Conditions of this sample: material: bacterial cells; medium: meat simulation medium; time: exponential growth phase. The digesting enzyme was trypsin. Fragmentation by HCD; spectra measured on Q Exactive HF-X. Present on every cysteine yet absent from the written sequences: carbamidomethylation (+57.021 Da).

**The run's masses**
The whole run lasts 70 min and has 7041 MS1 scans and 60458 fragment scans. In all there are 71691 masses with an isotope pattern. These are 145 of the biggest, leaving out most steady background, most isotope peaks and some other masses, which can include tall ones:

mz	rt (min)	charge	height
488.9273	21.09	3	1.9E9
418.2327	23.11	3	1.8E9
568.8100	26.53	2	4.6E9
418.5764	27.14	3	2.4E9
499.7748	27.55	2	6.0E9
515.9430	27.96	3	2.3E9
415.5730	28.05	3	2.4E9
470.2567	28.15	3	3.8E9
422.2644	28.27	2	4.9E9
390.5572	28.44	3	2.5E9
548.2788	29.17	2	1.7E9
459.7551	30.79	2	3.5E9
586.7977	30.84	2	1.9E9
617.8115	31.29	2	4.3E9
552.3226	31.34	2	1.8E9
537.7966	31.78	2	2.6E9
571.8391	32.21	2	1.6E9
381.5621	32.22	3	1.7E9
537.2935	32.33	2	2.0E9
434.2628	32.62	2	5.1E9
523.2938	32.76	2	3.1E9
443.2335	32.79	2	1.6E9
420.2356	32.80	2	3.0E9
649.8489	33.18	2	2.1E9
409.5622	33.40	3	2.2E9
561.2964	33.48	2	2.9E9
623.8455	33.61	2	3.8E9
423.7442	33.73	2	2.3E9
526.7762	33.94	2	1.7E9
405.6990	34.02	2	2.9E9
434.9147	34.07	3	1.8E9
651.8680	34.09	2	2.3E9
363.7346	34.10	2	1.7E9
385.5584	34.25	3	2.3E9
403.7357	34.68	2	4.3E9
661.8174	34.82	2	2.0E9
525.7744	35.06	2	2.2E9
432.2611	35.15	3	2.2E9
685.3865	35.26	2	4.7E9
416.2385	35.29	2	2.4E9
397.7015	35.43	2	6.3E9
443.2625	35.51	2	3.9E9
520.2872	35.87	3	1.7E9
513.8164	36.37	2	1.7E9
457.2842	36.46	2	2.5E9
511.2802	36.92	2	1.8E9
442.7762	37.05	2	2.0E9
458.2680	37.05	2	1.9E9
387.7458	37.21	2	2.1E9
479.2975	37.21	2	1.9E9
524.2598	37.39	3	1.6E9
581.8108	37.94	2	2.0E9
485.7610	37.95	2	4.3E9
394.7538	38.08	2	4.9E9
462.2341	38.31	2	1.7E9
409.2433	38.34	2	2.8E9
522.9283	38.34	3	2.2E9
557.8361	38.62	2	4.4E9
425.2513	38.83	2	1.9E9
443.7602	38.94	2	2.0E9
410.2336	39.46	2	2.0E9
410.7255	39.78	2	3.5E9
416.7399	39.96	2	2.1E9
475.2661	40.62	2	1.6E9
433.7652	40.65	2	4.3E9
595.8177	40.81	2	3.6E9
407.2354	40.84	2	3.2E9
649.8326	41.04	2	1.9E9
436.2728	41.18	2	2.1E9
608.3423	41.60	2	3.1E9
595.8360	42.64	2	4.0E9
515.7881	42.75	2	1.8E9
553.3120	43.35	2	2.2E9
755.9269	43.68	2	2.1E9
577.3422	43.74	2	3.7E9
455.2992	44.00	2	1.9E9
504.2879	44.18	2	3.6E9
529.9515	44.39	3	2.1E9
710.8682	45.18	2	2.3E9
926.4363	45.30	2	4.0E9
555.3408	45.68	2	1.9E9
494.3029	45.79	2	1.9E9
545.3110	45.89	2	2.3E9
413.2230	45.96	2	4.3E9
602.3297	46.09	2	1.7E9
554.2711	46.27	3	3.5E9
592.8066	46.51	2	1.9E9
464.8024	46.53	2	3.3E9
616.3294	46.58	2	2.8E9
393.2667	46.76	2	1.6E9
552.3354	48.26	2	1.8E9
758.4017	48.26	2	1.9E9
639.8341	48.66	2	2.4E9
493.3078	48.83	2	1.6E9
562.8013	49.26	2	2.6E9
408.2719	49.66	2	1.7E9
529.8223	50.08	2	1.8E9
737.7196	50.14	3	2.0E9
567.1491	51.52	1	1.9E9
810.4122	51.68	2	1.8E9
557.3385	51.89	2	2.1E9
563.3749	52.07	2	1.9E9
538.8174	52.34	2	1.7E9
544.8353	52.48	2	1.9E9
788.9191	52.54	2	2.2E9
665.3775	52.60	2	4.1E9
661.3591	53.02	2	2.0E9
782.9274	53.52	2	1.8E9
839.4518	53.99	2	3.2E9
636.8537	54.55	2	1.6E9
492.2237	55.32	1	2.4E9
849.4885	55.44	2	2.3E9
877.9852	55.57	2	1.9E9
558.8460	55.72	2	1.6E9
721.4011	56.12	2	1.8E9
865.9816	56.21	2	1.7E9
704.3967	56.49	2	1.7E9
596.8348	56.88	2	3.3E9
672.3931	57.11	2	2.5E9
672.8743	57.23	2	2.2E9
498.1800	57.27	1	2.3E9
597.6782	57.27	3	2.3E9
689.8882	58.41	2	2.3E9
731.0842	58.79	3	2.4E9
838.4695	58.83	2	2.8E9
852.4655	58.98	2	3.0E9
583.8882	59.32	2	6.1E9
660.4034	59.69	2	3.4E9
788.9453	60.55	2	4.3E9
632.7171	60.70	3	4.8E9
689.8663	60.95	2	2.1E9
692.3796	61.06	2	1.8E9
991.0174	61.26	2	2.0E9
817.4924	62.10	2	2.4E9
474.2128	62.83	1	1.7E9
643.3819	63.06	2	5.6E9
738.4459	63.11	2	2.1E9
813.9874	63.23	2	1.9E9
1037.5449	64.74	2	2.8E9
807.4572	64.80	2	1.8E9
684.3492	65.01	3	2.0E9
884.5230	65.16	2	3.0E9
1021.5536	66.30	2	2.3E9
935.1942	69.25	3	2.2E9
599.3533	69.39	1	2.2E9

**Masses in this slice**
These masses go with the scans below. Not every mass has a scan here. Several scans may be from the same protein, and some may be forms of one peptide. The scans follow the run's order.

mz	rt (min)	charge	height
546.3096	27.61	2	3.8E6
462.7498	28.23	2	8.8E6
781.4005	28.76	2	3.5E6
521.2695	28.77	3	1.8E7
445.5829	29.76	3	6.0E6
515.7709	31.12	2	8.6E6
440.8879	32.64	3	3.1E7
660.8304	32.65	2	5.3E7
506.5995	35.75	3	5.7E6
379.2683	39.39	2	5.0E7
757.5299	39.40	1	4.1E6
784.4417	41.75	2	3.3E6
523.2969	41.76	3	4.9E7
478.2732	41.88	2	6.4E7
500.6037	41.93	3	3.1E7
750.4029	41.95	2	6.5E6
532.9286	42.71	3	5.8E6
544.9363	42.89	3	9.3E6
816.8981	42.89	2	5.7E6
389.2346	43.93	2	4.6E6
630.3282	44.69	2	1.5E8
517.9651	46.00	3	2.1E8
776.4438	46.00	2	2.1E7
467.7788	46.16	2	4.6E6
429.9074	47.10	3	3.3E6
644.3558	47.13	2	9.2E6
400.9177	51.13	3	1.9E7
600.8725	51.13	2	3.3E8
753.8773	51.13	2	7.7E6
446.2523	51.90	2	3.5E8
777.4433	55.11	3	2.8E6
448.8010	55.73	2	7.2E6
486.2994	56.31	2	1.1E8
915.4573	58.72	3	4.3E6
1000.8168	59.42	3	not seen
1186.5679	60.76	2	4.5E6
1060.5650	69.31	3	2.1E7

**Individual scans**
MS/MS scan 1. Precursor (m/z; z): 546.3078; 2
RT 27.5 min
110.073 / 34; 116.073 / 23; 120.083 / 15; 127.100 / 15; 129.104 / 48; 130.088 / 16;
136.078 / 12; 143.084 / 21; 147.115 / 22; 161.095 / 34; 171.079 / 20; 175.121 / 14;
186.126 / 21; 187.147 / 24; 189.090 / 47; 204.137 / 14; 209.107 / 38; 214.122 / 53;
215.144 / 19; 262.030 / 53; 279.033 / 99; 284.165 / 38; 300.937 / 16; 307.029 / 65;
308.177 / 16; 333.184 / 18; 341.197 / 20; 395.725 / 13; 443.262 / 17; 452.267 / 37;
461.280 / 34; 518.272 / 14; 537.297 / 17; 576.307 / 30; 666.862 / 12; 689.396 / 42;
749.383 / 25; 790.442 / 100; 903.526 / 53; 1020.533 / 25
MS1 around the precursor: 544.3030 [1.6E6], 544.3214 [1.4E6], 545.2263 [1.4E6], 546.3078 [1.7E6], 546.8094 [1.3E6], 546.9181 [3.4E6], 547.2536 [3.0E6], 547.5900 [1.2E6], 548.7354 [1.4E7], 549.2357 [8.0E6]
Peptide: STLTIDKGEK [near certain, 98%]
Annotation:
| m/z | ion |
|---|---|
| 129.104 | y1-18 |
| 130.088 | y1-17 |
| 147.115 | y1 |
| 161.095 | a2 |
| 171.079 | b2-18 |
| 186.126 | internal KG |
| 187.147 | internal TL-28 |
| 189.090 | b2 |
| 215.144 | internal TL |
| 284.165 | b3-18 |
| 333.184 | y3 |
| 395.725 | y7^2+ |
| 452.267 | y8^2+ |
| 461.280 | y4 |
| 537.297 | p-18^2+ |
| 576.307 | y5 |
| 689.396 | y6 |
| 790.442 | y7 |
| 903.526 | y8 |

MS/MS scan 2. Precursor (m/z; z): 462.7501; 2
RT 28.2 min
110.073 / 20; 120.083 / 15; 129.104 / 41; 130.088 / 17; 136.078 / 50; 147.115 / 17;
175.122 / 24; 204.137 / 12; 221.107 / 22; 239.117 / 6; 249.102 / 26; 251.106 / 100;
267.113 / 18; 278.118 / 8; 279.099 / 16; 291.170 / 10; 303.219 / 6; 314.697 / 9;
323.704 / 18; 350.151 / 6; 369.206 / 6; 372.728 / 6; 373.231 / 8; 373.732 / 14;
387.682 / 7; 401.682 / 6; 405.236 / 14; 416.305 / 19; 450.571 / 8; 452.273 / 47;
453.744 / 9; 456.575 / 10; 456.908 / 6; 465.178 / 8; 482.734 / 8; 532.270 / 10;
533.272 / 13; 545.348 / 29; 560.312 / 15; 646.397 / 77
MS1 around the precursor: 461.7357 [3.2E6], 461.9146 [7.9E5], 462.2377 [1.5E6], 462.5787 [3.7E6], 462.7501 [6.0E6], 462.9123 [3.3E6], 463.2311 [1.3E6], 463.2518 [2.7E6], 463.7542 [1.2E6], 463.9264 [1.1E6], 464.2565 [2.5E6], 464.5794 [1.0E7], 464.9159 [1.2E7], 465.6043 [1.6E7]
Peptide: DYTELKR [near certain, 99%]
Annotation:
| m/z | ion |
|---|---|
| 136.078 | imm. Y |
| 175.122 | y1 |
| 251.106 | a2 |
| 279.099 | b2 |
| 303.219 | y2 |
| 314.697 | y5-18^2+ |
| 323.704 | y5^2+ |
| 405.236 | y6^2+ |
| 416.305 | y3 |
| 453.744 | p-18^2+ |
| 545.348 | y4 |
| 646.397 | y5 |

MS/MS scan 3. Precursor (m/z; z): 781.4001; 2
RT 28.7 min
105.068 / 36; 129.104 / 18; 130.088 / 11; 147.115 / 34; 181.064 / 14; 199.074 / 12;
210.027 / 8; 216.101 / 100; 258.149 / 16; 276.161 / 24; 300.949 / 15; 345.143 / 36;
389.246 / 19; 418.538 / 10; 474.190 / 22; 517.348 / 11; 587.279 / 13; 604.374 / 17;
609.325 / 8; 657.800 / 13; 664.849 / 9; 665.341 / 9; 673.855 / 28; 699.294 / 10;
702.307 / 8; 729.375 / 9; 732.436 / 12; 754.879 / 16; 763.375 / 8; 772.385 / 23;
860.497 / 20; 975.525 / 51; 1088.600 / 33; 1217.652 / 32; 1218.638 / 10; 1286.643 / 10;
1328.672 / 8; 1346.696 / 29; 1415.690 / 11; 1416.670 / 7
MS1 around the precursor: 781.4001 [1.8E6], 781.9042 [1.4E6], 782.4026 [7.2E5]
Peptide: SQEELDQQSKLEK [near certain, 99%]
Annotation:
| m/z | ion |
|---|---|
| 129.104 | y1-18 |
| 130.088 | y1-17 |
| 147.115 | y1 |
| 199.074 | b2-17 |
| 216.101 | b2 |
| 258.149 | y2-18 |
| 276.161 | y2 |
| 345.143 | b3 |
| 389.246 | y3 |
| 474.190 | b4 |
| 517.348 | y4 |
| 587.279 | b10^2+ |
| 604.374 | y5 |
| 609.325 | y10^2+ |
| 664.849 | y11-18^2+ |
| 665.341 | y11-17^2+ |
| 673.855 | y11^2+ |
| 702.307 | b6 |
| 729.375 | y12-17^2+ |
| 732.436 | y6 |
| 772.385 | p-18^2+ |
| 860.497 | y7 |
| 975.525 | y8 |
| 1088.600 | y9 |
| 1217.652 | y10 |
| 1286.643 | b11 |
| 1328.672 | y11-18 |
| 1346.696 | y11 |
| 1415.690 | b12 |

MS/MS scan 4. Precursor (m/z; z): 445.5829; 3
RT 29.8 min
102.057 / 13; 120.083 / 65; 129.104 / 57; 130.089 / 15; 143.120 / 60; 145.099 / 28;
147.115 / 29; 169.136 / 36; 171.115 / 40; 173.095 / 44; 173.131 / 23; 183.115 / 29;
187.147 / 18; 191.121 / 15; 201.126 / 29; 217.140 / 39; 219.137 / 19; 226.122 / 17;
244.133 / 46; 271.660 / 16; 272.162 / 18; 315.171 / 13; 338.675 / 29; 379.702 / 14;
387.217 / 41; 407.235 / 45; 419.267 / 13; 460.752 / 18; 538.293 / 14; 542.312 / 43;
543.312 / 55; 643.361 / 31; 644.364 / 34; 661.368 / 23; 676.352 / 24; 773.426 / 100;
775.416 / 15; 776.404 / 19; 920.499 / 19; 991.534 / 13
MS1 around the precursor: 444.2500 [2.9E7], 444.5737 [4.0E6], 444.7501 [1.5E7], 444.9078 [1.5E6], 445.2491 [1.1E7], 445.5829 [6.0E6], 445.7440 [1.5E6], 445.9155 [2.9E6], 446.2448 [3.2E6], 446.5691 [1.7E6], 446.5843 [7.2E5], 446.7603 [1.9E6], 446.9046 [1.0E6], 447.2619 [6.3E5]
Peptide: VATAAFPEQSGKK as its M+1 isotope [near certain, 99%]
Annotation:
| m/z | ion |
|---|---|
| 102.057 | imm. E |
| 120.083 | imm. F |
| 129.104 | y1-18 |
| 130.089 | y1-17 |
| 143.120 | a2 |
| 147.115 | y1 |
| 171.115 | b2 |
| 226.122 | internal ATA-18 |
| 244.133 | internal ATA |
| 272.162 | b3 |
| 315.171 | internal ATAA |
| 387.217 | y7^2+ |
| 419.267 | y4 |
| 460.752 | y8^2+ |
| 773.426 | y7 |
| 920.499 | y8 |
| 991.534 | y9 |

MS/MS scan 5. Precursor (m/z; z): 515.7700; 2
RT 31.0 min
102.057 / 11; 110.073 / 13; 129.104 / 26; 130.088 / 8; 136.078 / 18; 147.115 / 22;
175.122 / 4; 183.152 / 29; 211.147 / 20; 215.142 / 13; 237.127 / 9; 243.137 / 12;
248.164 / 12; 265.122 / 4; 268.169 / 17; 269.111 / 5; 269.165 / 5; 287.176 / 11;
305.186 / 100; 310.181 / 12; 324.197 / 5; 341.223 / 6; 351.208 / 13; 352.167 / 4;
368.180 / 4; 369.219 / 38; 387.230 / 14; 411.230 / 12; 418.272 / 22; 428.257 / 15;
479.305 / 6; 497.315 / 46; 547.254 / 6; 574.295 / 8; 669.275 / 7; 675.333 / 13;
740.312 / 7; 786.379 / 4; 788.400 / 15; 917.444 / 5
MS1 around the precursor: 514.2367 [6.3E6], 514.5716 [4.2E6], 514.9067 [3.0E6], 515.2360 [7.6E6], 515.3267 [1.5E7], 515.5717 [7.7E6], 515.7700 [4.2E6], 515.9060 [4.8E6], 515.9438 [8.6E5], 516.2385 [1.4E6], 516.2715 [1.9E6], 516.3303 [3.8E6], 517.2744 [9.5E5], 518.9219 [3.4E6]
Peptide: IELQDEQR [very likely, 90%]
Annotation:
| m/z | ion |
|---|---|
| 102.057 | imm. E |
| 175.122 | y1 |
| 215.142 | a2 |
| 243.137 | b2 |
| 547.254 | y4 |
| 788.400 | y6 |
| 917.444 | y7 |

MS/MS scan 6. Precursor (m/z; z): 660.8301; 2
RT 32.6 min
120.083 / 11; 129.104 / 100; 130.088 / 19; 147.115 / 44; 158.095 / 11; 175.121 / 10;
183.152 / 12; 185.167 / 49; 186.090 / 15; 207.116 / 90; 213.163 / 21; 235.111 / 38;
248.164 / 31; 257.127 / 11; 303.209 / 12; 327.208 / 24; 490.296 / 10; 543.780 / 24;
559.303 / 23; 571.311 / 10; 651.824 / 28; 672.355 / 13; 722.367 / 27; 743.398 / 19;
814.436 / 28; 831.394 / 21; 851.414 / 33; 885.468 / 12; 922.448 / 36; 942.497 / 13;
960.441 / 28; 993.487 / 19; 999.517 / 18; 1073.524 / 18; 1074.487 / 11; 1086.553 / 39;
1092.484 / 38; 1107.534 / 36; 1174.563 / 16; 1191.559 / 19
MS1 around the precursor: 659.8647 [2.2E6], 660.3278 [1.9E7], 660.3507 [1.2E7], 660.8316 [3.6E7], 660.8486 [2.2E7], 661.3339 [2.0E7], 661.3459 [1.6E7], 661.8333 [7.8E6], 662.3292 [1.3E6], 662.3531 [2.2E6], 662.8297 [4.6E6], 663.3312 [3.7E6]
Peptide: SFSGGAAATHMGVK [near certain, 99%]
Annotation:
| m/z | ion |
|---|---|
| 120.083 | imm. F |
| 129.104 | y1-18 |
| 130.088 | y1-17 |
| 147.115 | y1 |
| 186.090 | internal GGA |
| 207.116 | a2 |
| 235.111 | b2 |
| 257.127 | internal GGAA |
| 303.209 | y3 |
| 543.780 | y12^2+ |
| 571.311 | y5 |
| 651.824 | p-18^2+ |
| 672.355 | y6 |
| 743.398 | y7 |
| 814.436 | y8 |
| 885.468 | y9 |
| 942.497 | y10 |
| 999.517 | y11 |
| 1086.553 | y12 |
Looks chimeric with: TRDLTEDELTK [z=2] - y2 248.164, y4 490.296, b7 831.394, b8 960.441, b9 1073.524

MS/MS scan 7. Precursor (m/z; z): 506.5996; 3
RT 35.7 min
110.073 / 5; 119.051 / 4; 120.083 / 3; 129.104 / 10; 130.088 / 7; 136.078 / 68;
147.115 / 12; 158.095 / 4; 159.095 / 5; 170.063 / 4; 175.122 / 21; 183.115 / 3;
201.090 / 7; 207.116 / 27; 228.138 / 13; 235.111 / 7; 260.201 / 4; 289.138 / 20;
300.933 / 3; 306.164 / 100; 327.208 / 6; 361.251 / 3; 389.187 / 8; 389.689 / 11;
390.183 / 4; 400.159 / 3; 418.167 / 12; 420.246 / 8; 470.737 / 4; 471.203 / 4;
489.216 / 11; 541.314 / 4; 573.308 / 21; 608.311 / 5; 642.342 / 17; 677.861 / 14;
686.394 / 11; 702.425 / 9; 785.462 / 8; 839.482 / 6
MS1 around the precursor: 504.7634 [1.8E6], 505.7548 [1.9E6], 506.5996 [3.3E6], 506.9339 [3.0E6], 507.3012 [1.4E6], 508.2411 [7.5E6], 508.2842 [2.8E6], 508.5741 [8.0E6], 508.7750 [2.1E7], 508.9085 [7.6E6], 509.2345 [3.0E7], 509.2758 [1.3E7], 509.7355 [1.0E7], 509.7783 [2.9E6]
Peptide: YASDLEHGGQVTIK [near certain, 99%]
Annotation:
| m/z | ion |
|---|---|
| 110.073 | imm. H |
| 129.104 | y1-18 |
| 130.088 | y1-17 |
| 136.078 | imm. Y |
| 147.115 | y1 |
| 207.116 | a2 |
| 235.111 | b2 |
| 260.201 | y2 |
| 361.251 | y3 |
| 420.246 | y8^2+ |
| 541.314 | y10^2+ |
| 642.342 | y12^2+ |
| 677.861 | y13^2+ |
| 702.425 | y7 |
| 839.482 | y8 |
Looks chimeric with: GAVVLPNGTGK [z=2] - b3 228.138, b4 327.208, y6 573.308, y7 686.394, y8 785.462

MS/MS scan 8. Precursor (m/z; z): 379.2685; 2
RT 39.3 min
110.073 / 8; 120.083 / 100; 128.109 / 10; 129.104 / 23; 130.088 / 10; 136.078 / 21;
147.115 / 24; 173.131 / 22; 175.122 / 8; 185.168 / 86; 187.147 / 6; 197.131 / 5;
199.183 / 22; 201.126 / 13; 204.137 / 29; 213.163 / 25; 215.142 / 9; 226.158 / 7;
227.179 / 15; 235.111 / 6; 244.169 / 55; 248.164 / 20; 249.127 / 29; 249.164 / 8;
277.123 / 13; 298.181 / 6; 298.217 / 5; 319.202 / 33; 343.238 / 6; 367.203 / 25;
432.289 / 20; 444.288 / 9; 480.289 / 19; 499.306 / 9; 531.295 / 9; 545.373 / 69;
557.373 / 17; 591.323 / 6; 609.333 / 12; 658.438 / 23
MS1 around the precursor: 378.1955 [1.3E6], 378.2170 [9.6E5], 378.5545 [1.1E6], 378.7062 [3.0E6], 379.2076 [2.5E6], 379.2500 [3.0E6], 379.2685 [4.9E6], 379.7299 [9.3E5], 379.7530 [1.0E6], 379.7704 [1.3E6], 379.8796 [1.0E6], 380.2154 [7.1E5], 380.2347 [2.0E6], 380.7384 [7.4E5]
Peptide: VIIIATK [near certain, 99%]
Annotation:
| m/z | ion |
|---|---|
| 129.104 | y1-18 |
| 130.088 | y1-17 |
| 147.115 | y1 |
| 185.168 | a2 |
| 213.163 | b2 |
| 248.164 | y2 |
| 298.217 | internal IIA |
| 319.202 | y3 |
| 432.289 | y4 |
| 545.373 | y5 |

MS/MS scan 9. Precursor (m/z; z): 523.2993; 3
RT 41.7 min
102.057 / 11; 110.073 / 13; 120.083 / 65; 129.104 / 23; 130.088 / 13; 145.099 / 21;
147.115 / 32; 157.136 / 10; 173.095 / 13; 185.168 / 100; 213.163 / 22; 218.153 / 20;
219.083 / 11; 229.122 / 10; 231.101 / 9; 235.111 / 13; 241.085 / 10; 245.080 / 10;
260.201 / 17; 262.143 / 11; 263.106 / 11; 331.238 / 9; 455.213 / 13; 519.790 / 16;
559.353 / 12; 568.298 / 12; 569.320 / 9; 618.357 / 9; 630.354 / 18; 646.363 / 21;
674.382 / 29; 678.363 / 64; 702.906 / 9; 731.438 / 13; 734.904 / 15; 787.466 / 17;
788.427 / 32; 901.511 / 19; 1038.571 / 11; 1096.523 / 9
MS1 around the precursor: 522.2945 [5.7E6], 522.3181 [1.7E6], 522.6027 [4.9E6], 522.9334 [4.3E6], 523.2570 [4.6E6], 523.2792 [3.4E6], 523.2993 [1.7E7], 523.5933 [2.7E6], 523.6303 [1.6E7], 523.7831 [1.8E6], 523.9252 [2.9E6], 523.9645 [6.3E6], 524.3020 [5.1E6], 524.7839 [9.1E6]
Peptide: VIAM[+15.9949]VHLGTPSGEIK [very likely, 90%]
Annotation:
| m/z | ion |
|---|---|
| 102.057 | imm. E |
| 110.073 | imm. H |
| 129.104 | y1-18 |
| 130.088 | y1-17 |
| 147.115 | y1 |
| 185.168 | a2 |
| 213.163 | b2 |
| 219.083 | internal AM[+15.9949] |
| 260.201 | y2 |
| 455.213 | internal AM[+15.9949]VH |
| 519.790 | y10^2+ |
| 569.320 | y11^2+ |
| 630.354 | y6 |
| 646.363 | y13-64^2+ |
| 678.363 | y13^2+ |
| 702.906 | y14-64^2+ |
| 734.904 | y14^2+ |
| 788.427 | y8 |
| 901.511 | y9 |
| 1038.571 | y10 |

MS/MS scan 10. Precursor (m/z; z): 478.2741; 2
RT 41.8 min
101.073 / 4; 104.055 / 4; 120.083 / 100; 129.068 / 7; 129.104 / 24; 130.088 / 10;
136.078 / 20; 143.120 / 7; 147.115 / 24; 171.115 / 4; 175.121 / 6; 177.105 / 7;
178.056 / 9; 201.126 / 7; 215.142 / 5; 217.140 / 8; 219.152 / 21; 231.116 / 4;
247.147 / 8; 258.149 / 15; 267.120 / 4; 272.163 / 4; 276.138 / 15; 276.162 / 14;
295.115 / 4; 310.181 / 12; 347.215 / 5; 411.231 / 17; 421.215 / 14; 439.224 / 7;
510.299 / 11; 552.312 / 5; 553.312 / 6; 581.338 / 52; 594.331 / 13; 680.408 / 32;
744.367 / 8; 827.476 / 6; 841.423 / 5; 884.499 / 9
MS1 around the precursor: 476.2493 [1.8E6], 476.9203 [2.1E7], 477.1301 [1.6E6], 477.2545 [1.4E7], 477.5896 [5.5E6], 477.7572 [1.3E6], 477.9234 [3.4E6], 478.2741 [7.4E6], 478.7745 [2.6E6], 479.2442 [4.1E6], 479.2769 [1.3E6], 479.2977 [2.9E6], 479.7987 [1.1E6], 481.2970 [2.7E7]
Peptide: AGFVAVTYK [near certain, 99%]
Annotation:
| m/z | ion |
|---|---|
| 101.073 | a2 |
| 120.083 | imm. F |
| 129.068 | b2 |
| 129.104 | y1-18 |
| 130.088 | y1-17 |
| 136.078 | imm. Y |
| 143.120 | internal VA-28 |
| 147.115 | y1 |
| 171.115 | internal VA |
| 201.126 | internal VT |
| 219.152 | internal FV-28 |
| 247.147 | internal FV |
| 272.163 | internal AVT |
| 276.138 | b3 |
| 310.181 | y2 |
| 411.231 | y3 |
| 510.299 | y4 |
| 581.338 | y5 |
| 680.408 | y6 |
| 827.476 | y7 |
| 884.499 | y8 |

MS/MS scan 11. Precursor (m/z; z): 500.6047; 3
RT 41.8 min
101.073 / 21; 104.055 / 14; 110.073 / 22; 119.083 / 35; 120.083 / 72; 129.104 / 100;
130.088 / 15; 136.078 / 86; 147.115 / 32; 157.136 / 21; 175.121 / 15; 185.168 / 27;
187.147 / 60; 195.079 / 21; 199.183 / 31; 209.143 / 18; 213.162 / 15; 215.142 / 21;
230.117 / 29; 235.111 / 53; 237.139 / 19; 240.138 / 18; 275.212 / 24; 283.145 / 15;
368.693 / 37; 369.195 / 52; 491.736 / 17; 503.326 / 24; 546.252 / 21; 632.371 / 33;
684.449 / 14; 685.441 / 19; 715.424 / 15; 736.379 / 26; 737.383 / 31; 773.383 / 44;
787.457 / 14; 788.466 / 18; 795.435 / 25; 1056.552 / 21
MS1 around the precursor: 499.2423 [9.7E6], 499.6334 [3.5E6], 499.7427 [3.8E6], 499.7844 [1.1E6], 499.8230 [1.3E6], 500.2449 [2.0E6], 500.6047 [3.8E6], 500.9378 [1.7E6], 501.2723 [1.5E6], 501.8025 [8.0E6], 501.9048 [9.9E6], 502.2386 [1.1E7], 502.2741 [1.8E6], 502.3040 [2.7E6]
Peptide: TQTLNFYEVEKK [near certain, 99%]
Annotation:
| m/z | ion |
|---|---|
| 101.073 | imm. Q |
| 120.083 | imm. F |
| 129.104 | y1-18 |
| 130.088 | y1-17 |
| 136.078 | imm. Y |
| 147.115 | y1 |
| 230.117 | b2 |
| 275.212 | y2 |
| 503.326 | y4 |
| 632.371 | y5 |
| 795.435 | y6 |
| 1056.552 | y8 |

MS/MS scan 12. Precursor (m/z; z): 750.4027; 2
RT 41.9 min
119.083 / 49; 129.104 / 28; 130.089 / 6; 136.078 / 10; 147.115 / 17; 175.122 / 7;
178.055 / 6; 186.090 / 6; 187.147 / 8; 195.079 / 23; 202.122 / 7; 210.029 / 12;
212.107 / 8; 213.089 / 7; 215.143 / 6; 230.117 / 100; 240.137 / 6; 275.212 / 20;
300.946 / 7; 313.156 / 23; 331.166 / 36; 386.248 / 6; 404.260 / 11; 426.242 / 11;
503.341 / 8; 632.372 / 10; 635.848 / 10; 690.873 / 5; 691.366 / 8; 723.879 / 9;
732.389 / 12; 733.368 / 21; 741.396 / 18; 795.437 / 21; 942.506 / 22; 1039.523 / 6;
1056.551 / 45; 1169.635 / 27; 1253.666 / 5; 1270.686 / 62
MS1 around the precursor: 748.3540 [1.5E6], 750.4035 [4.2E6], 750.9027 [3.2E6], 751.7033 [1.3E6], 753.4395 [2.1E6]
The same neutral mass as scan 11, in a different charge state and at about the same time. The peaks in common include scan 11's b2, y1, y2, y5, y6 and y8.
Peptide: TQTLNFYEVEKK [near certain, 99%]
Annotation:
| m/z | ion |
|---|---|
| 129.104 | y1-18 |
| 130.089 | y1-17 |
| 136.078 | imm. Y |
| 147.115 | y1 |
| 187.147 | internal TL-28 |
| 202.122 | a2 |
| 212.107 | b2-18 |
| 213.089 | b2-17 |
| 215.143 | internal TL |
| 230.117 | b2 |
| 275.212 | y2 |
| 313.156 | b3-18 |
| 331.166 | b3 |
| 386.248 | y3-18 |
| 404.260 | y3 |
| 426.242 | b4-18 |
| 632.372 | y5 |
| 635.848 | y10^2+ |
| 690.873 | y11-18^2+ |
| 691.366 | y11-17^2+ |
| 741.396 | p-18^2+ |
| 795.437 | y6 |
| 942.506 | y7 |
| 1039.523 | y8-17 |
| 1056.551 | y8 |
| 1169.635 | y9 |
| 1253.666 | y10-17 |
| 1270.686 | y10 |

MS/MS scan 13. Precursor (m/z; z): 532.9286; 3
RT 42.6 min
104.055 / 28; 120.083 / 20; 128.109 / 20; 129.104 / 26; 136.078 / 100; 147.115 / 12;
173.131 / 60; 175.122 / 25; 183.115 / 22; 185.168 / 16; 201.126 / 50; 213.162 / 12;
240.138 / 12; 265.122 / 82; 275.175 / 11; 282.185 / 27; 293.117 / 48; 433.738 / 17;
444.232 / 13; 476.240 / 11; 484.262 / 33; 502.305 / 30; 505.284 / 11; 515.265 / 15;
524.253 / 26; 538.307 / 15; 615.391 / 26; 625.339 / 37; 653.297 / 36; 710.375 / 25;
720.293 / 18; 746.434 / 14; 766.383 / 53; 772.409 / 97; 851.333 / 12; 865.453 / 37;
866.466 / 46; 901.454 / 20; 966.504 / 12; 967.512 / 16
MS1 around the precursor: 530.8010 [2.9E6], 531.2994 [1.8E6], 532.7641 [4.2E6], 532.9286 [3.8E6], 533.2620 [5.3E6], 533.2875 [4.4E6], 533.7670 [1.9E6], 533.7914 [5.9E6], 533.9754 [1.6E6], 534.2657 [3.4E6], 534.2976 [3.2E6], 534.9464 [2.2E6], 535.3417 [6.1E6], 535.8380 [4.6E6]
Peptide: KETMDDMMIVQGAK [very likely, 90%]
Annotation:
| m/z | ion |
|---|---|
| 104.055 | imm. M |
| 129.104 | y1-18 |
| 147.115 | y1 |
| 201.126 | y2-17 |
| 240.138 | b2-18 |
| 275.175 | y3 |
| 502.305 | y5 |
| 615.391 | y6 |
| 720.293 | b6 |
| 746.434 | y7 |
| 851.333 | b7 |
Looks chimeric with: YEFSTVYR [z=2] - y1 175.122, b2 293.117, y4 538.307, y5 625.339, y6 772.409, y7 901.454

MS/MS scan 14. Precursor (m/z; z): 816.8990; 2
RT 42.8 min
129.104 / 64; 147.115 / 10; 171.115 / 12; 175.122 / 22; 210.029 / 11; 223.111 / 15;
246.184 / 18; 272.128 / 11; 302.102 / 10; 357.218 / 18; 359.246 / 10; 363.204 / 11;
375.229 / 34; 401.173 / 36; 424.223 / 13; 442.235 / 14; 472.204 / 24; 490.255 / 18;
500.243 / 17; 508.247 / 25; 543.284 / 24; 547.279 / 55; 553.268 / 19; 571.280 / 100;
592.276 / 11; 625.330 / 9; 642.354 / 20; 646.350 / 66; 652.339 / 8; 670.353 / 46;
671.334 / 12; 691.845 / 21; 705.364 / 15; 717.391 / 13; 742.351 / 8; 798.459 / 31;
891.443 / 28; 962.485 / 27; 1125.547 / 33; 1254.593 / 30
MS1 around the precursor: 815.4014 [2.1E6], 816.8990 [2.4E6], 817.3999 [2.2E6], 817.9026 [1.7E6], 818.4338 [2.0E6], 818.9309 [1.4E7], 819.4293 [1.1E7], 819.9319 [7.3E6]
Peptide: SYKEYAWLNDSTR [near certain, 99%]
Annotation:
| m/z | ion |
|---|---|
| 175.122 | y1 |
| 223.111 | a2 |
| 363.204 | y3 |
| 508.247 | b4 |
| 592.276 | y5 |
| 691.845 | y11^2+ |
| 705.364 | y6 |
| 742.351 | b6 |
| 891.443 | y7 |
| 962.485 | y8 |
| 1125.547 | y9 |
| 1254.593 | y10 |

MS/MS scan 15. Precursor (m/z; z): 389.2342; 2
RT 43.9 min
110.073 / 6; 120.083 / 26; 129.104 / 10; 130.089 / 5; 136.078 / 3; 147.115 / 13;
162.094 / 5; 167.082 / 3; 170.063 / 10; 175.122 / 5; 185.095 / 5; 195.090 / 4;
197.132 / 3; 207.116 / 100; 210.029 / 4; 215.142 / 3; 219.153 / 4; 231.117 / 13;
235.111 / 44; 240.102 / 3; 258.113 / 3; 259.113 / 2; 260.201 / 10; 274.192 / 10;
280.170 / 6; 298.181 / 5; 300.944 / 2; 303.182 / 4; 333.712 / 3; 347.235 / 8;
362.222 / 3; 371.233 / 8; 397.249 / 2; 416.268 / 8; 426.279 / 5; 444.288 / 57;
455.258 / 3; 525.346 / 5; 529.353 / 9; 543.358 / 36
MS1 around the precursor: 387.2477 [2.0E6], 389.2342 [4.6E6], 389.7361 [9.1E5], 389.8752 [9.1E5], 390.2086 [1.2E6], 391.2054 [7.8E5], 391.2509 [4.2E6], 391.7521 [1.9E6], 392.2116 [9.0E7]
Peptide: SFVPSLK [near certain, 99%]
Annotation:
| m/z | ion |
|---|---|
| 120.083 | imm. F |
| 129.104 | y1-18 |
| 130.089 | y1-17 |
| 147.115 | y1 |
| 167.082 | internal PS-18 |
| 185.095 | internal PS |
| 197.132 | internal VP |
| 207.116 | a2 |
| 235.111 | b2 |
| 260.201 | y2 |
| 280.170 | internal PSL-18 |
| 298.181 | internal PSL |
| 347.235 | y3 |
| 397.249 | internal VPSL |
| 426.279 | y4-18 |
| 444.288 | y4 |
| 525.346 | y5-18 |
| 543.358 | y5 |

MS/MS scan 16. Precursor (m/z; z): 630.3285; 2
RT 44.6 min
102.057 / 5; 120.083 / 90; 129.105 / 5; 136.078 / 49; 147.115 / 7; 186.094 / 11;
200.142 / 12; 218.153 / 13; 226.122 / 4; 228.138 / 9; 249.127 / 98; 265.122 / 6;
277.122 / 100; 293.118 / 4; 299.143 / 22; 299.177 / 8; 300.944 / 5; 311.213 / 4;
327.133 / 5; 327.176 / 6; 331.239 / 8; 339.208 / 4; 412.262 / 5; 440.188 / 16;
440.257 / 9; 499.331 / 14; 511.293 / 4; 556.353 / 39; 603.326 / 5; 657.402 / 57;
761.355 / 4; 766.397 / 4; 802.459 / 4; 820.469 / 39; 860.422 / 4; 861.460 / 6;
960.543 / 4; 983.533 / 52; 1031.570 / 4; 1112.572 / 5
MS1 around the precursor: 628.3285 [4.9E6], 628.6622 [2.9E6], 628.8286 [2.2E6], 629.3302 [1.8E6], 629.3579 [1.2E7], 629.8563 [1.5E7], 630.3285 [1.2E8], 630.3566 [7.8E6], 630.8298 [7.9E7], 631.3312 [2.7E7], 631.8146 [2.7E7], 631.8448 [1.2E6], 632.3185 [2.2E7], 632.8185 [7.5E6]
Peptide: FEYYTGPAIAK [near certain, 99%]
Annotation:
| m/z | ion |
|---|---|
| 102.057 | imm. E |
| 120.083 | imm. F |
| 129.105 | y1-18 |
| 136.078 | imm. Y |
| 147.115 | y1 |
| 200.142 | y2-18 |
| 218.153 | y2 |
| 226.122 | internal GPA |
| 249.127 | a2 |
| 265.122 | internal YT |
| 277.122 | b2 |
| 293.118 | internal EY |
| 331.239 | y3 |
| 339.208 | internal GPAI |
| 440.188 | b3 |
| 499.331 | y5 |
| 556.353 | y6 |
| 657.402 | y7 |
| 802.459 | y8-18 |
| 820.469 | y8 |
| 983.533 | y9 |
| 1112.572 | y10 |

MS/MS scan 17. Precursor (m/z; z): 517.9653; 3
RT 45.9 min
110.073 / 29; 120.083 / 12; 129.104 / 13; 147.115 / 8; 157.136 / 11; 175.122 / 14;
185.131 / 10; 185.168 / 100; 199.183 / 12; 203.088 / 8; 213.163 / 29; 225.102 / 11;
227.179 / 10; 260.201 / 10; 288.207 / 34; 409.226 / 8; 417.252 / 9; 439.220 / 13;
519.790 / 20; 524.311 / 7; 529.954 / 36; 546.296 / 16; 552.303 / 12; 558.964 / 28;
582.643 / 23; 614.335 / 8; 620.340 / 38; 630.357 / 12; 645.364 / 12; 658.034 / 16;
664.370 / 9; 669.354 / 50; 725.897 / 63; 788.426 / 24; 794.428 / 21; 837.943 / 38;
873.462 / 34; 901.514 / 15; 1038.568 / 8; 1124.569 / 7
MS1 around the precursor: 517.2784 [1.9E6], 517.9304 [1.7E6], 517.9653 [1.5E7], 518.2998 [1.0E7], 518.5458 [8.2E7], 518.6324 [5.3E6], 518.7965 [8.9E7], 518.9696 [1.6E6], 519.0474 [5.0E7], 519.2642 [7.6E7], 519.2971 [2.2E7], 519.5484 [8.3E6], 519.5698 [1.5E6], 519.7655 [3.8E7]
Relative to scan 9, the neutral mass is about 16.00 Da lighter. Shared peaks include that scan's b2, y1, y2, y6, y8, y9, y10 and y10^2+.
Peptide: VIAMVHLGTPSGEIK [near certain, 99%]
Annotation:
| m/z | ion |
|---|---|
| 110.073 | imm. H |
| 129.104 | y1-18 |
| 147.115 | y1 |
| 185.168 | a2 |
| 213.163 | b2 |
| 260.201 | y2 |
| 409.226 | internal HLGT |
| 439.220 | internal AMVH |
| 519.790 | y10^2+ |
| 630.357 | y6 |
| 788.426 | y8 |
| 901.514 | y9 |
| 1038.568 | y10 |

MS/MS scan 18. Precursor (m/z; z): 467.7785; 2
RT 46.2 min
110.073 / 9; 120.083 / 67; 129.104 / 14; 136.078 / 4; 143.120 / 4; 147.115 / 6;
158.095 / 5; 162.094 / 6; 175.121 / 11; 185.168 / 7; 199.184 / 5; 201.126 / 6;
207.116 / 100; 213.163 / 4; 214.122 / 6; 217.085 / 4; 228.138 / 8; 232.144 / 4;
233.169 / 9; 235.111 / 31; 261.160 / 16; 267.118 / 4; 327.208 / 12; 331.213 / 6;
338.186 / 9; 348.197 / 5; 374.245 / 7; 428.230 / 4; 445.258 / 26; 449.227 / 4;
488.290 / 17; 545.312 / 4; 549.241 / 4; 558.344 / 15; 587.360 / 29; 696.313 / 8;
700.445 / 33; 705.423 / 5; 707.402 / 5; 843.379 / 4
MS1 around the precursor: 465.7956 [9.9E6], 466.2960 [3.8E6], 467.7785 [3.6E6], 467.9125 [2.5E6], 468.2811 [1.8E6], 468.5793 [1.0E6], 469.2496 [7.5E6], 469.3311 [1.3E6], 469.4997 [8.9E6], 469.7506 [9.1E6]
Peptide: SFIVNLNK [near certain, 99%]
Annotation:
| m/z | ion |
|---|---|
| 120.083 | imm. F |
| 129.104 | y1-18 |
| 147.115 | y1 |
| 185.168 | internal IV-28 |
| 207.116 | a2 |
| 213.163 | internal IV |
| 214.122 | internal VN |
| 228.138 | internal NL |
| 235.111 | b2 |
| 261.160 | y2 |
| 327.208 | internal IVN |
| 348.197 | b3 |
| 374.245 | y3 |
| 488.290 | y4 |
| 587.360 | y5 |
| 700.445 | y6 |
Looks chimeric with: M[+15.9949]KDSAFFINVGR [z=3] - y1 175.121, y2 232.144, y3 331.213, y4 445.258, b5 549.241, y5 558.344, b6 696.313, b7 843.379

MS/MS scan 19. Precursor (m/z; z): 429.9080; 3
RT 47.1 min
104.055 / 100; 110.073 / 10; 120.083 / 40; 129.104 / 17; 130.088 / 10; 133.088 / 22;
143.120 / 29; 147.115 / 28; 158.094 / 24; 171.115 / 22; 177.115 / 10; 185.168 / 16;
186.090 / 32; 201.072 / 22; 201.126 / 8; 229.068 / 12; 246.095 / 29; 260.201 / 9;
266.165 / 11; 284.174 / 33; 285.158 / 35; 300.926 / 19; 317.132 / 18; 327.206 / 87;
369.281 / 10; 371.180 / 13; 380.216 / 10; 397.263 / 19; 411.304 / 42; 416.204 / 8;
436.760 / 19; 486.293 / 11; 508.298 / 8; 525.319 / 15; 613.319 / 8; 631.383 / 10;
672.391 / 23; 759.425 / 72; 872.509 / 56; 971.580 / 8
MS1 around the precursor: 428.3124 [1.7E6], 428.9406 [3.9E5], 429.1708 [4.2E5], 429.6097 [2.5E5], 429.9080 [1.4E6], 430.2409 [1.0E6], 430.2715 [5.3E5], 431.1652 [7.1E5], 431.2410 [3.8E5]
Peptide: MNAVISFQLHK [near certain, 99%]
Annotation:
| m/z | ion |
|---|---|
| 104.055 | imm. M |
| 110.073 | imm. H |
| 120.083 | imm. F |
| 129.104 | y1-18 |
| 130.088 | y1-17 |
| 143.120 | internal AV-28 |
| 147.115 | y1 |
| 158.094 | internal NA-28 |
| 171.115 | internal AV |
| 186.090 | internal NA |
| 201.126 | internal IS |
| 229.068 | b2-17 |
| 246.095 | b2 |
| 266.165 | y2-18 |
| 284.174 | y2 |
| 285.158 | internal NAV |
| 317.132 | b3 |
| 380.216 | y6^2+ |
| 397.263 | y3 |
| 416.204 | b4 |
| 436.760 | y7^2+ |
| 486.293 | y8^2+ |
| 508.298 | y4-17 |
| 525.319 | y4 |
| 672.391 | y5 |
| 759.425 | y6 |
| 872.509 | y7 |
| 971.580 | y8 |

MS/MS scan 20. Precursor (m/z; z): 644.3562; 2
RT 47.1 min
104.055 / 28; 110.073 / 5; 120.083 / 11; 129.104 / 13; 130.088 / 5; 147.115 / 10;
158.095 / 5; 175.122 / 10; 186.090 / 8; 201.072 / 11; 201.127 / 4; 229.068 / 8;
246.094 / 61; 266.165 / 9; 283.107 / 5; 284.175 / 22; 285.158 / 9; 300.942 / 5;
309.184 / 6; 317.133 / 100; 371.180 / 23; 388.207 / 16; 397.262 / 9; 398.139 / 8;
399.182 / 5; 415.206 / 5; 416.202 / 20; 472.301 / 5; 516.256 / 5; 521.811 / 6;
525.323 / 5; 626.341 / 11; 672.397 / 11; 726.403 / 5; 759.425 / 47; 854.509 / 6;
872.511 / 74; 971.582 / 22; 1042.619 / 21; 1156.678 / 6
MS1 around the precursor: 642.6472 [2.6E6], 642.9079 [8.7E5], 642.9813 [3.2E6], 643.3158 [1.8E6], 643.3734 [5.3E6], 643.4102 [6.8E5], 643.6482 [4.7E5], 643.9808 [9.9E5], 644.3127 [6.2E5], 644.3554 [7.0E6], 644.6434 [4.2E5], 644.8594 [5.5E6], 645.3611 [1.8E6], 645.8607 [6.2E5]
Same neutral mass as scan 19, in a different charge state and at about the same time. Shared peaks include that scan's y1, y2, y3, y4, y5, y6, y7 and y8.
Peptide: MNAVISFQLHK [near certain, 99%]
Annotation:
| m/z | ion |
|---|---|
| 104.055 | imm. M |
| 110.073 | imm. H |
| 120.083 | imm. F |
| 129.104 | y1-18 |
| 130.088 | y1-17 |
| 147.115 | y1 |
| 158.095 | internal NA-28 |
| 186.090 | internal NA |
| 201.127 | internal IS |
| 229.068 | b2-17 |
| 246.094 | b2 |
| 266.165 | y2-18 |
| 284.175 | y2 |
| 285.158 | internal NAV |
| 317.133 | b3 |
| 388.207 | a4 |
| 397.262 | y3 |
| 416.202 | b4 |
| 521.811 | y9^2+ |
| 525.323 | y4 |
| 672.397 | y5 |
| 759.425 | y6 |
| 872.511 | y7 |
| 971.582 | y8 |
| 1042.619 | y9 |

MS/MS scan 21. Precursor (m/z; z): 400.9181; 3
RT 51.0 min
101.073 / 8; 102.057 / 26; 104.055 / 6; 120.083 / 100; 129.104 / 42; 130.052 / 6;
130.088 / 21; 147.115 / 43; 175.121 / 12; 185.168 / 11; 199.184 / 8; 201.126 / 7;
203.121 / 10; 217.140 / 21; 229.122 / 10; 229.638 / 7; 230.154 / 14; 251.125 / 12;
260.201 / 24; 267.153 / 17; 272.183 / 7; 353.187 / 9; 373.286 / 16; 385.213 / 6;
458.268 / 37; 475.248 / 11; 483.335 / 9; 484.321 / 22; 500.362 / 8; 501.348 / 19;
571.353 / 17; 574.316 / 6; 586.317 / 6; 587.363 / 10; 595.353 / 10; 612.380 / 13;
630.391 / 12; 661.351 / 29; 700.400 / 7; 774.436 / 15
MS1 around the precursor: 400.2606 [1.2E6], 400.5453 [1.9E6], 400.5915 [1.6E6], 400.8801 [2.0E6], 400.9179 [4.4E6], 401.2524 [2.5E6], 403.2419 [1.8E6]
Peptide: TKIDLEQLIK [near certain, 99%]
Annotation:
| m/z | ion |
|---|---|
| 101.073 | imm. Q |
| 102.057 | imm. E |
| 129.104 | y1-18 |
| 130.088 | y1-17 |
| 147.115 | y1 |
| 229.638 | b4^2+ |
| 230.154 | b2 |
| 260.201 | y2 |
| 373.286 | y3 |
| 458.268 | b4 |
| 483.335 | y4-18 |
| 484.321 | y4-17 |
| 501.348 | y4 |
| 571.353 | b5 |
| 612.380 | y5-18 |
| 630.391 | y5 |
| 700.400 | b6 |

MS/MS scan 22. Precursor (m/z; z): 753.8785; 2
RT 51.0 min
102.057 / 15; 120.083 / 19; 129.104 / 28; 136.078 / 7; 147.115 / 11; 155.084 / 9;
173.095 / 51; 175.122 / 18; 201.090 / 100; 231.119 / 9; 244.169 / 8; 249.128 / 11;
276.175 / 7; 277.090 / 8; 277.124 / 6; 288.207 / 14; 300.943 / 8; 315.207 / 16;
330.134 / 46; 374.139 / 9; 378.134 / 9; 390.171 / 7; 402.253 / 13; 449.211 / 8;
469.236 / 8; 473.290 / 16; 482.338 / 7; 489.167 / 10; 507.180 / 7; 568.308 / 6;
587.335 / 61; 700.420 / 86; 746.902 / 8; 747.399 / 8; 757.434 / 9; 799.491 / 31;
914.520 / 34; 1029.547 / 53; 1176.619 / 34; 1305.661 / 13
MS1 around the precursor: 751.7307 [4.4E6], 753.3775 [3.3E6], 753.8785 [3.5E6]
Peptide: not identified

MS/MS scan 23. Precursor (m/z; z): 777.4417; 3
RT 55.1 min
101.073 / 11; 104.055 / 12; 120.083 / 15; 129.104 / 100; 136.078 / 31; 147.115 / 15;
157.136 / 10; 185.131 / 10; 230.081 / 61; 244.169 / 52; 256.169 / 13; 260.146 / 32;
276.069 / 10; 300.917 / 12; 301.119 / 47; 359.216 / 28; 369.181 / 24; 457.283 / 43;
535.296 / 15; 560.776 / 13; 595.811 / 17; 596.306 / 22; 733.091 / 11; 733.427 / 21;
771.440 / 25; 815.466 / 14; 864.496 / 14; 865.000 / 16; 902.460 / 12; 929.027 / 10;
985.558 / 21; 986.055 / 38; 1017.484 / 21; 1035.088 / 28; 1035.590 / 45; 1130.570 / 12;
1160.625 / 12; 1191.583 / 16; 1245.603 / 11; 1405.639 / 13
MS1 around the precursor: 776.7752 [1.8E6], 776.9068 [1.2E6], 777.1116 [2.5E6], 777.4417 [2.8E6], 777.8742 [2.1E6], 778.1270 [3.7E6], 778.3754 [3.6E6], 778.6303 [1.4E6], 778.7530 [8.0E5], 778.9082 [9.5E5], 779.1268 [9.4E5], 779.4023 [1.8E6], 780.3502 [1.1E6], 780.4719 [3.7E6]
Peptide: MKVNQVELLISAVRPDQYPK as its M+2 isotope [likely, 80%]; MKVNQ[+0.9840]VELLISAVRPDQYPK as its M+1 isotope [long shot, 5%]
Annotation (first sequence):
| m/z | ion |
|---|---|
| 101.073 | imm. Q |
| 104.055 | imm. M |
| 129.104 | y1-18 |
| 136.078 | imm. Y |
| 147.115 | y1 |
| 244.169 | y2 |
| 260.146 | b2 |
| 359.216 | b3 |
| 535.296 | y4 |
| 733.091 | y19^3+ |
| 733.427 | y19^3+ iso1 |
| 864.496 | y15^2+ |
| 865.000 | y15^2+ iso1 |
| 985.558 | y17^2+ |
| 986.055 | y17^2+ iso1 |
| 1035.088 | y18^2+ |
| 1035.590 | y18^2+ iso1 |
| 1160.625 | y10 |

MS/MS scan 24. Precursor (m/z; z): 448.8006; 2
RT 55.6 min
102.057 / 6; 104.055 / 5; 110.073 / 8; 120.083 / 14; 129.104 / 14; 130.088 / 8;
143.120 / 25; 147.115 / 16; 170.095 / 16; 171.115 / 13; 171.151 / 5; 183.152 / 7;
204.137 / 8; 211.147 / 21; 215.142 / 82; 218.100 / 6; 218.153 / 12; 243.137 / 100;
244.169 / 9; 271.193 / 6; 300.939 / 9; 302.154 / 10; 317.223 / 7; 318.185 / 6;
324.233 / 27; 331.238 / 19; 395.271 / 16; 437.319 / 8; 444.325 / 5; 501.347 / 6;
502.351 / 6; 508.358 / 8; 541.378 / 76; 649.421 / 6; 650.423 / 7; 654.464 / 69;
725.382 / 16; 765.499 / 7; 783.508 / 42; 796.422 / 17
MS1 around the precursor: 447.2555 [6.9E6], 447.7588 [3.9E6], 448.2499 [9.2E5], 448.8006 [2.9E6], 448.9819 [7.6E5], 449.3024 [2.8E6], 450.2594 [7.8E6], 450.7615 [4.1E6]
Peptide: IELPLLAK [near certain, 99%]
Annotation:
| m/z | ion |
|---|---|
| 102.057 | imm. E |
| 129.104 | y1-18 |
| 130.088 | y1-17 |
| 147.115 | y1 |
| 183.152 | internal LP-28 |
| 211.147 | internal LP |
| 215.142 | a2 |
| 218.153 | y2 |
| 243.137 | b2 |
| 271.193 | y5^2+ |
| 324.233 | internal LPL |
| 331.238 | y3 |
| 395.271 | internal PLLA |
| 437.319 | internal LPLL |
| 444.325 | y4 |
| 541.378 | y5 |
| 654.464 | y6 |
| 765.499 | y7-18 |
| 783.508 | y7 |

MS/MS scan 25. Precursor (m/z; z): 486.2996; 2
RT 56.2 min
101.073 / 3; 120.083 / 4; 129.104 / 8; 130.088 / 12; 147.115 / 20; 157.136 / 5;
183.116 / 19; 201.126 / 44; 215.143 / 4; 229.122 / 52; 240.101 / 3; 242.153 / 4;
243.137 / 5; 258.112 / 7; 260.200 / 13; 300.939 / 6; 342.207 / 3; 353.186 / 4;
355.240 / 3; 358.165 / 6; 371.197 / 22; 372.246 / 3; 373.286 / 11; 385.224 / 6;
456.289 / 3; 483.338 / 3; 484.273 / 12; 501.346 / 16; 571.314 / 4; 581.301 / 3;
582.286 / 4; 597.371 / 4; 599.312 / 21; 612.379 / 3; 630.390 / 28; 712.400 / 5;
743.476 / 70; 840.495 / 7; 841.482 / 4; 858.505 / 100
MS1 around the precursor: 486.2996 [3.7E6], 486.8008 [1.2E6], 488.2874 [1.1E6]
Against scan 21, the neutral mass is about 229.15 Da lighter. Shared peaks include scan 21's y1, y2, y3, y4 and y5. Shifted by that mass: that scan's b4 to 229.122 (b2 here), b5 to 342.207 (b3 here).
Peptide: IDLEQLIK [near certain, 99%]
Annotation:
| m/z | ion |
|---|---|
| 101.073 | imm. Q |
| 129.104 | y1-18 |
| 130.088 | y1-17 |
| 147.115 | y1 |
| 201.126 | a2 |
| 215.143 | internal LE-28 |
| 229.122 | b2 |
| 240.101 | internal EQ-18 |
| 242.153 | internal QL |
| 243.137 | internal LE |
| 258.112 | internal EQ |
| 260.200 | y2 |
| 342.207 | b3 |
| 353.186 | internal LEQ-18 |
| 355.240 | internal QLI |
| 358.165 | internal DLE |
| 371.197 | internal LEQ |
| 372.246 | y6^2+ |
| 373.286 | y3 |
| 483.338 | y4-18 |
| 501.346 | y4 |
| 571.314 | a5 |
| 581.301 | b5-18 |
| 582.286 | b5-17 |
| 599.312 | b5 |
| 612.379 | y5-18 |
| 630.390 | y5 |
| 712.400 | b6 |
| 743.476 | y6 |
| 840.495 | y7-18 |
| 841.482 | y7-17 |
| 858.505 | y7 |

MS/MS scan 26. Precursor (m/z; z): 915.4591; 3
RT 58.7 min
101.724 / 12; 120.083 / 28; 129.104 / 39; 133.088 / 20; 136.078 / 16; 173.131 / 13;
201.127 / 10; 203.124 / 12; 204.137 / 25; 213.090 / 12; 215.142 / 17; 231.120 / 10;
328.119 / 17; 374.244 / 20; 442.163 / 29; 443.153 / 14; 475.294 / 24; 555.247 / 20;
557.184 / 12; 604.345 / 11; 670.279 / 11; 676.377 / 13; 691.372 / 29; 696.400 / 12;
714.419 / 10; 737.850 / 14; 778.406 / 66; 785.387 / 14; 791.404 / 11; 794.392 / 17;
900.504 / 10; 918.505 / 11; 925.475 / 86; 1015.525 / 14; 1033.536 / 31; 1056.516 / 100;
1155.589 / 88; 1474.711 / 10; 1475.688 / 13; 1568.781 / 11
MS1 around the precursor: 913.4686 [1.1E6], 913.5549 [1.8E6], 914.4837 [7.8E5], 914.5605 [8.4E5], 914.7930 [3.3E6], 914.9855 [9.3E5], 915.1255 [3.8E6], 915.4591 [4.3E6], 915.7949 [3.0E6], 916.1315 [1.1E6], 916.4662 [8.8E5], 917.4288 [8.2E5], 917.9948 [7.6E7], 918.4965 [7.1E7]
Peptide: EIKETLGFDPDDNIVMFSSETGLGK as its M+2 isotope [very likely, 90%]
Annotation:
| m/z | ion |
|---|---|
| 120.083 | imm. F |
| 129.104 | y1-18 |
| 203.124 | internal VM-28 |
| 204.137 | y2 |
| 213.090 | internal DP |
| 215.142 | a2 |
| 231.120 | internal VM |
| 328.119 | internal DPD |
| 374.244 | y4 |
| 442.163 | internal PDDN |
| 475.294 | y5 |
| 555.247 | internal PDDNI |
| 691.372 | y7 |
| 696.400 | b6-18 |
| 714.419 | b6 |
| 737.850 | b13^2+ |
| 778.406 | y8 |
| 785.387 | b14-18^2+ |
| 794.392 | b14^2+ |
| 918.505 | b8 |
| 925.475 | y9 |
| 1015.525 | b9-18 |
| 1033.536 | b9 |
| 1056.516 | y10 |
| 1155.589 | y11 |

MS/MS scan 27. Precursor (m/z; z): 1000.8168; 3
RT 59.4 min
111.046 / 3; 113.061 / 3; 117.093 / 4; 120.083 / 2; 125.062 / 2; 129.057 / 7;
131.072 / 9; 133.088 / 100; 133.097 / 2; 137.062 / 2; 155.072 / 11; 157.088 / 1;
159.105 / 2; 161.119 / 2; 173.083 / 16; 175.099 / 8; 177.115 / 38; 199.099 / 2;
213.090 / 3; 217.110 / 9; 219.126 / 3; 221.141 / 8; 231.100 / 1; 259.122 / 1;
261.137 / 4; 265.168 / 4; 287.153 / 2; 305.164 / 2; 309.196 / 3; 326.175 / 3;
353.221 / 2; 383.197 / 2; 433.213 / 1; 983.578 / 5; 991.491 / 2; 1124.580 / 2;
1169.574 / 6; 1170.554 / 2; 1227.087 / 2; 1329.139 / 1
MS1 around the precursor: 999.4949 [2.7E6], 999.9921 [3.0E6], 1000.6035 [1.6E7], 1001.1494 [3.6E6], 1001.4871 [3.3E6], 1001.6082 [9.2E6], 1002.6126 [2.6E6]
Peptide: ETLGFDPDDNIVMFSSETGLGKDQAWK [toss-up, 60%]
Annotation:
| m/z | ion |
|---|---|
| 120.083 | imm. F |
| 213.090 | b2-18 |
| 231.100 | b2 |
| 326.175 | b3-18 |
| 383.197 | b4-18 |
| 1169.574 | y21^2+ |
| 1227.087 | y22^2+ |
| 1329.139 | y24^2+ |

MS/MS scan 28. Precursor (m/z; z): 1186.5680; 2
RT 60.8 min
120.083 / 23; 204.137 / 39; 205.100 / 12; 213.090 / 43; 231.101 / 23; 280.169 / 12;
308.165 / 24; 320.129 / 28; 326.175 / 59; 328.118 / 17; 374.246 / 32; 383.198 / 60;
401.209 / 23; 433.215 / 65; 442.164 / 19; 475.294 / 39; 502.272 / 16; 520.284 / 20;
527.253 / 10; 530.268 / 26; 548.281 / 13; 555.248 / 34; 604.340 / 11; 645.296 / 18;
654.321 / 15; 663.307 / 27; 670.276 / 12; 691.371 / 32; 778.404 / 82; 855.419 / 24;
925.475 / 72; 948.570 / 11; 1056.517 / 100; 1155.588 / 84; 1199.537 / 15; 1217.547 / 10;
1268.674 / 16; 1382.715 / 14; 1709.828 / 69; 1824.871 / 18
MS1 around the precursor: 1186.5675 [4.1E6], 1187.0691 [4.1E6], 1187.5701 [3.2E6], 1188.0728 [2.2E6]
Peptide: ETLGFDPDDNIVMFSSETGLGK [near certain, 99%]
Annotation:
| m/z | ion |
|---|---|
| 120.083 | imm. F |
| 204.137 | y2 |
| 205.100 | internal GF |
| 213.090 | b2-18 |
| 231.101 | b2 |
| 320.129 | internal GFD |
| 326.175 | b3-18 |
| 328.118 | internal DPD |
| 374.246 | y4 |
| 383.198 | b4-18 |
| 401.209 | b4 |
| 433.215 | internal LGFD |
| 442.164 | internal PDDN |
| 475.294 | y5 |
| 520.284 | a5 |
| 530.268 | b5-18 |
| 548.281 | b5 |
| 555.248 | internal PDDNI |
| 604.340 | y6 |
| 645.296 | b6-18 |
| 654.321 | internal PDDNIV |
| 663.307 | b6 |
| 691.371 | y7 |
| 778.404 | y8 |
| 855.419 | y16^2+ |
| 925.475 | y9 |
| 1056.517 | y10 |
| 1155.588 | y11 |
| 1199.537 | b11-18 |
| 1217.547 | b11 |
| 1268.674 | y12 |
| 1382.715 | y13 |
| 1709.828 | y16 |
| 1824.871 | y17 |

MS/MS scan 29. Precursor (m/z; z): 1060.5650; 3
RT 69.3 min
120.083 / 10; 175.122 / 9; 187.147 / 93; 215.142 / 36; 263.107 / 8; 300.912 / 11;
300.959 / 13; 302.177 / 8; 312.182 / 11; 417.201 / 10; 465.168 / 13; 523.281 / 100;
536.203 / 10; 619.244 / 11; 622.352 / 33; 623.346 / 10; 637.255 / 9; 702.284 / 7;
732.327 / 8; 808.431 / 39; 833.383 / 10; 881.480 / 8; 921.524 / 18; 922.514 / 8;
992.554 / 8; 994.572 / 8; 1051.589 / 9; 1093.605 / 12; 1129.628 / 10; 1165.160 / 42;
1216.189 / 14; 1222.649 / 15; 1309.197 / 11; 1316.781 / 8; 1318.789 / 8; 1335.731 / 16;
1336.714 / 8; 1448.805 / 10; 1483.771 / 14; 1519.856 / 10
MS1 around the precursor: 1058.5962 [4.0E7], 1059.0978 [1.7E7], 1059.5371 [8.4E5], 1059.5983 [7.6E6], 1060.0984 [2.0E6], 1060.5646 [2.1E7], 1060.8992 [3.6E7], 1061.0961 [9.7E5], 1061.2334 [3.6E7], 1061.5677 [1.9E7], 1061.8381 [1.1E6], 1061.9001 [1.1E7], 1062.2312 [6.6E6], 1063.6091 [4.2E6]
Peptide: TISDFDATPIAAETVQALLETAIWVPNHR [near certain, 99%]
Annotation:
| m/z | ion |
|---|---|
| 120.083 | imm. F |
| 175.122 | y1 |
| 187.147 | a2 |
| 215.142 | b2 |
| 263.107 | internal DF |
| 302.177 | b3 |
| 312.182 | y2 |
| 417.201 | b4 |
| 465.168 | internal SDFD |
| 523.281 | y4 |
| 622.352 | y5 |
| 732.327 | b7-18 |
| 808.431 | y6 |
| 833.383 | b8-18 |
| 921.524 | y7 |
| 992.554 | y8 |
| 1093.605 | y9 |
| 1165.160 | y21^2+ |
| 1222.649 | y10 |
| 1335.731 | y11 |
| 1519.856 | y13 |

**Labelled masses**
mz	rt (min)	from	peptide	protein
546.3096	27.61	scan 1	STLTIDKGEK	histidine kinase (A0A1D2KP12)
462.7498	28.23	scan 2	DYTELKR	histidine kinase (A0A1D2KP12)
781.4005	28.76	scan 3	SQEELDQQSKLEK	menG
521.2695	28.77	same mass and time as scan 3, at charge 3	SQEELDQQSKLEK	menG
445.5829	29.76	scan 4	VATAAFPEQSGKK as its M+1 isotope	Nitroreductase domain-containing protein (A0A1D2LPN2)
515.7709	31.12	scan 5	IELQDEQR	histidine kinase (A0A1D2KP12)
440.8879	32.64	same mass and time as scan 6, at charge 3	SFSGGAAATHMGVK	menG
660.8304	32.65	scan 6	SFSGGAAATHMGVK	menG
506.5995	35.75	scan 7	YASDLEHGGQVTIK	histidine kinase (A0A1D2KP12)
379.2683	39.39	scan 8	VIIIATK	engB
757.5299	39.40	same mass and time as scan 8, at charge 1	VIIIATK	engB
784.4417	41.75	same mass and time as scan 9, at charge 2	VIAM[+15.9949]VHLGTPSGEIK	Nitroreductase domain-containing protein (A0A1D2LPN2)
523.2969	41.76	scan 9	VIAM[+15.9949]VHLGTPSGEIK	Nitroreductase domain-containing protein (A0A1D2LPN2)
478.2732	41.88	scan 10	AGFVAVTYK	menG
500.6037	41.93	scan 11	TQTLNFYEVEKK	engB
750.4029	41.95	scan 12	TQTLNFYEVEKK	engB
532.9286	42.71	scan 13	KETMDDMMIVQGAK	menG
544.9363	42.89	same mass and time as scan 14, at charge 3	SYKEYAWLNDSTR	menG
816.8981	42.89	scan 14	SYKEYAWLNDSTR	menG
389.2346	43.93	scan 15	SFVPSLK	lytT
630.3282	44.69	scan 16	FEYYTGPAIAK	Nitroreductase domain-containing protein (A0A1D2LPN2)
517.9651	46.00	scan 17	VIAMVHLGTPSGEIK	Nitroreductase domain-containing protein (A0A1D2LPN2)
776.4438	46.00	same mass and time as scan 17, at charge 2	VIAMVHLGTPSGEIK	Nitroreductase domain-containing protein (A0A1D2LPN2)
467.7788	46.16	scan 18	SFIVNLNK	lytT
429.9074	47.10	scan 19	MNAVISFQLHK	menG
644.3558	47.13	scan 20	MNAVISFQLHK	menG
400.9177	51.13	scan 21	TKIDLEQLIK	Nitroreductase domain-containing protein (A0A1D2LPN2)
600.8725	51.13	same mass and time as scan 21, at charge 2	TKIDLEQLIK	Nitroreductase domain-containing protein (A0A1D2LPN2)
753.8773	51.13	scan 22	not assigned	-
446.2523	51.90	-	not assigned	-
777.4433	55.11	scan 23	MKVNQVELLISAVRPDQYPK as its M+2 isotope (uncertain)	engB
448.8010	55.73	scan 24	IELPLLAK	histidine kinase (A0A1D2KP12)
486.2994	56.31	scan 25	IDLEQLIK	Nitroreductase domain-containing protein (A0A1D2LPN2)
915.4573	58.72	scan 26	EIKETLGFDPDDNIVMFSSETGLGK as its M+2 isotope	engB
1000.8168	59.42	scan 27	ETLGFDPDDNIVMFSSETGLGKDQAWK (uncertain)	engB, if the peptide is right
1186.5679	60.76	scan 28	ETLGFDPDDNIVMFSSETGLGK	engB
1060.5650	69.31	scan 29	TISDFDATPIAAETVQALLETAIWVPNHR	Nitroreductase domain-containing protein (A0A1D2LPN2)

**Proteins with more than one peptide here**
- Scans 1, 2, 5, 7 and 24: 5 peptides of histidine kinase (CNY62_09750, A0A1D2KP12). These scans cover residues 124-131, 353-359, 495-508 and 586-603 of its 603 residues.
- Scans 3, 6, 10, 13, 14, 19 and 20: 6 peptides of Demethylmenaquinone methyltransferase (menG, A0A1D2JWW0). These scans cover residues 2-14, 29-39, 43-56, 190-202 and 217-239 of its 241 residues.
- Scans 4, 9, 16, 17, 21, 25 and 29: 6 peptides of Nitroreductase domain-containing protein (CNY62_03280, A0A1D2LPN2). These scans cover residues 2-11, 15-43, 50-73 and 147-161 of its 178 residues.
- Scans 8, 11, 12, 23, 26 and 28: 5 peptides of Probable GTP-binding protein EngB (engB, A0A1D2KQB9). These scans cover residues 1-20, 59-70, 137-143 and 158-182 of its 193 residues. Scan 27 may belong here too.
- Scans 15 and 18: 2 peptides of DNA-binding response regulator (lytT, A0A1D2LYM7). These scans cover residues 194-201 and 228-234 of its 239 residues.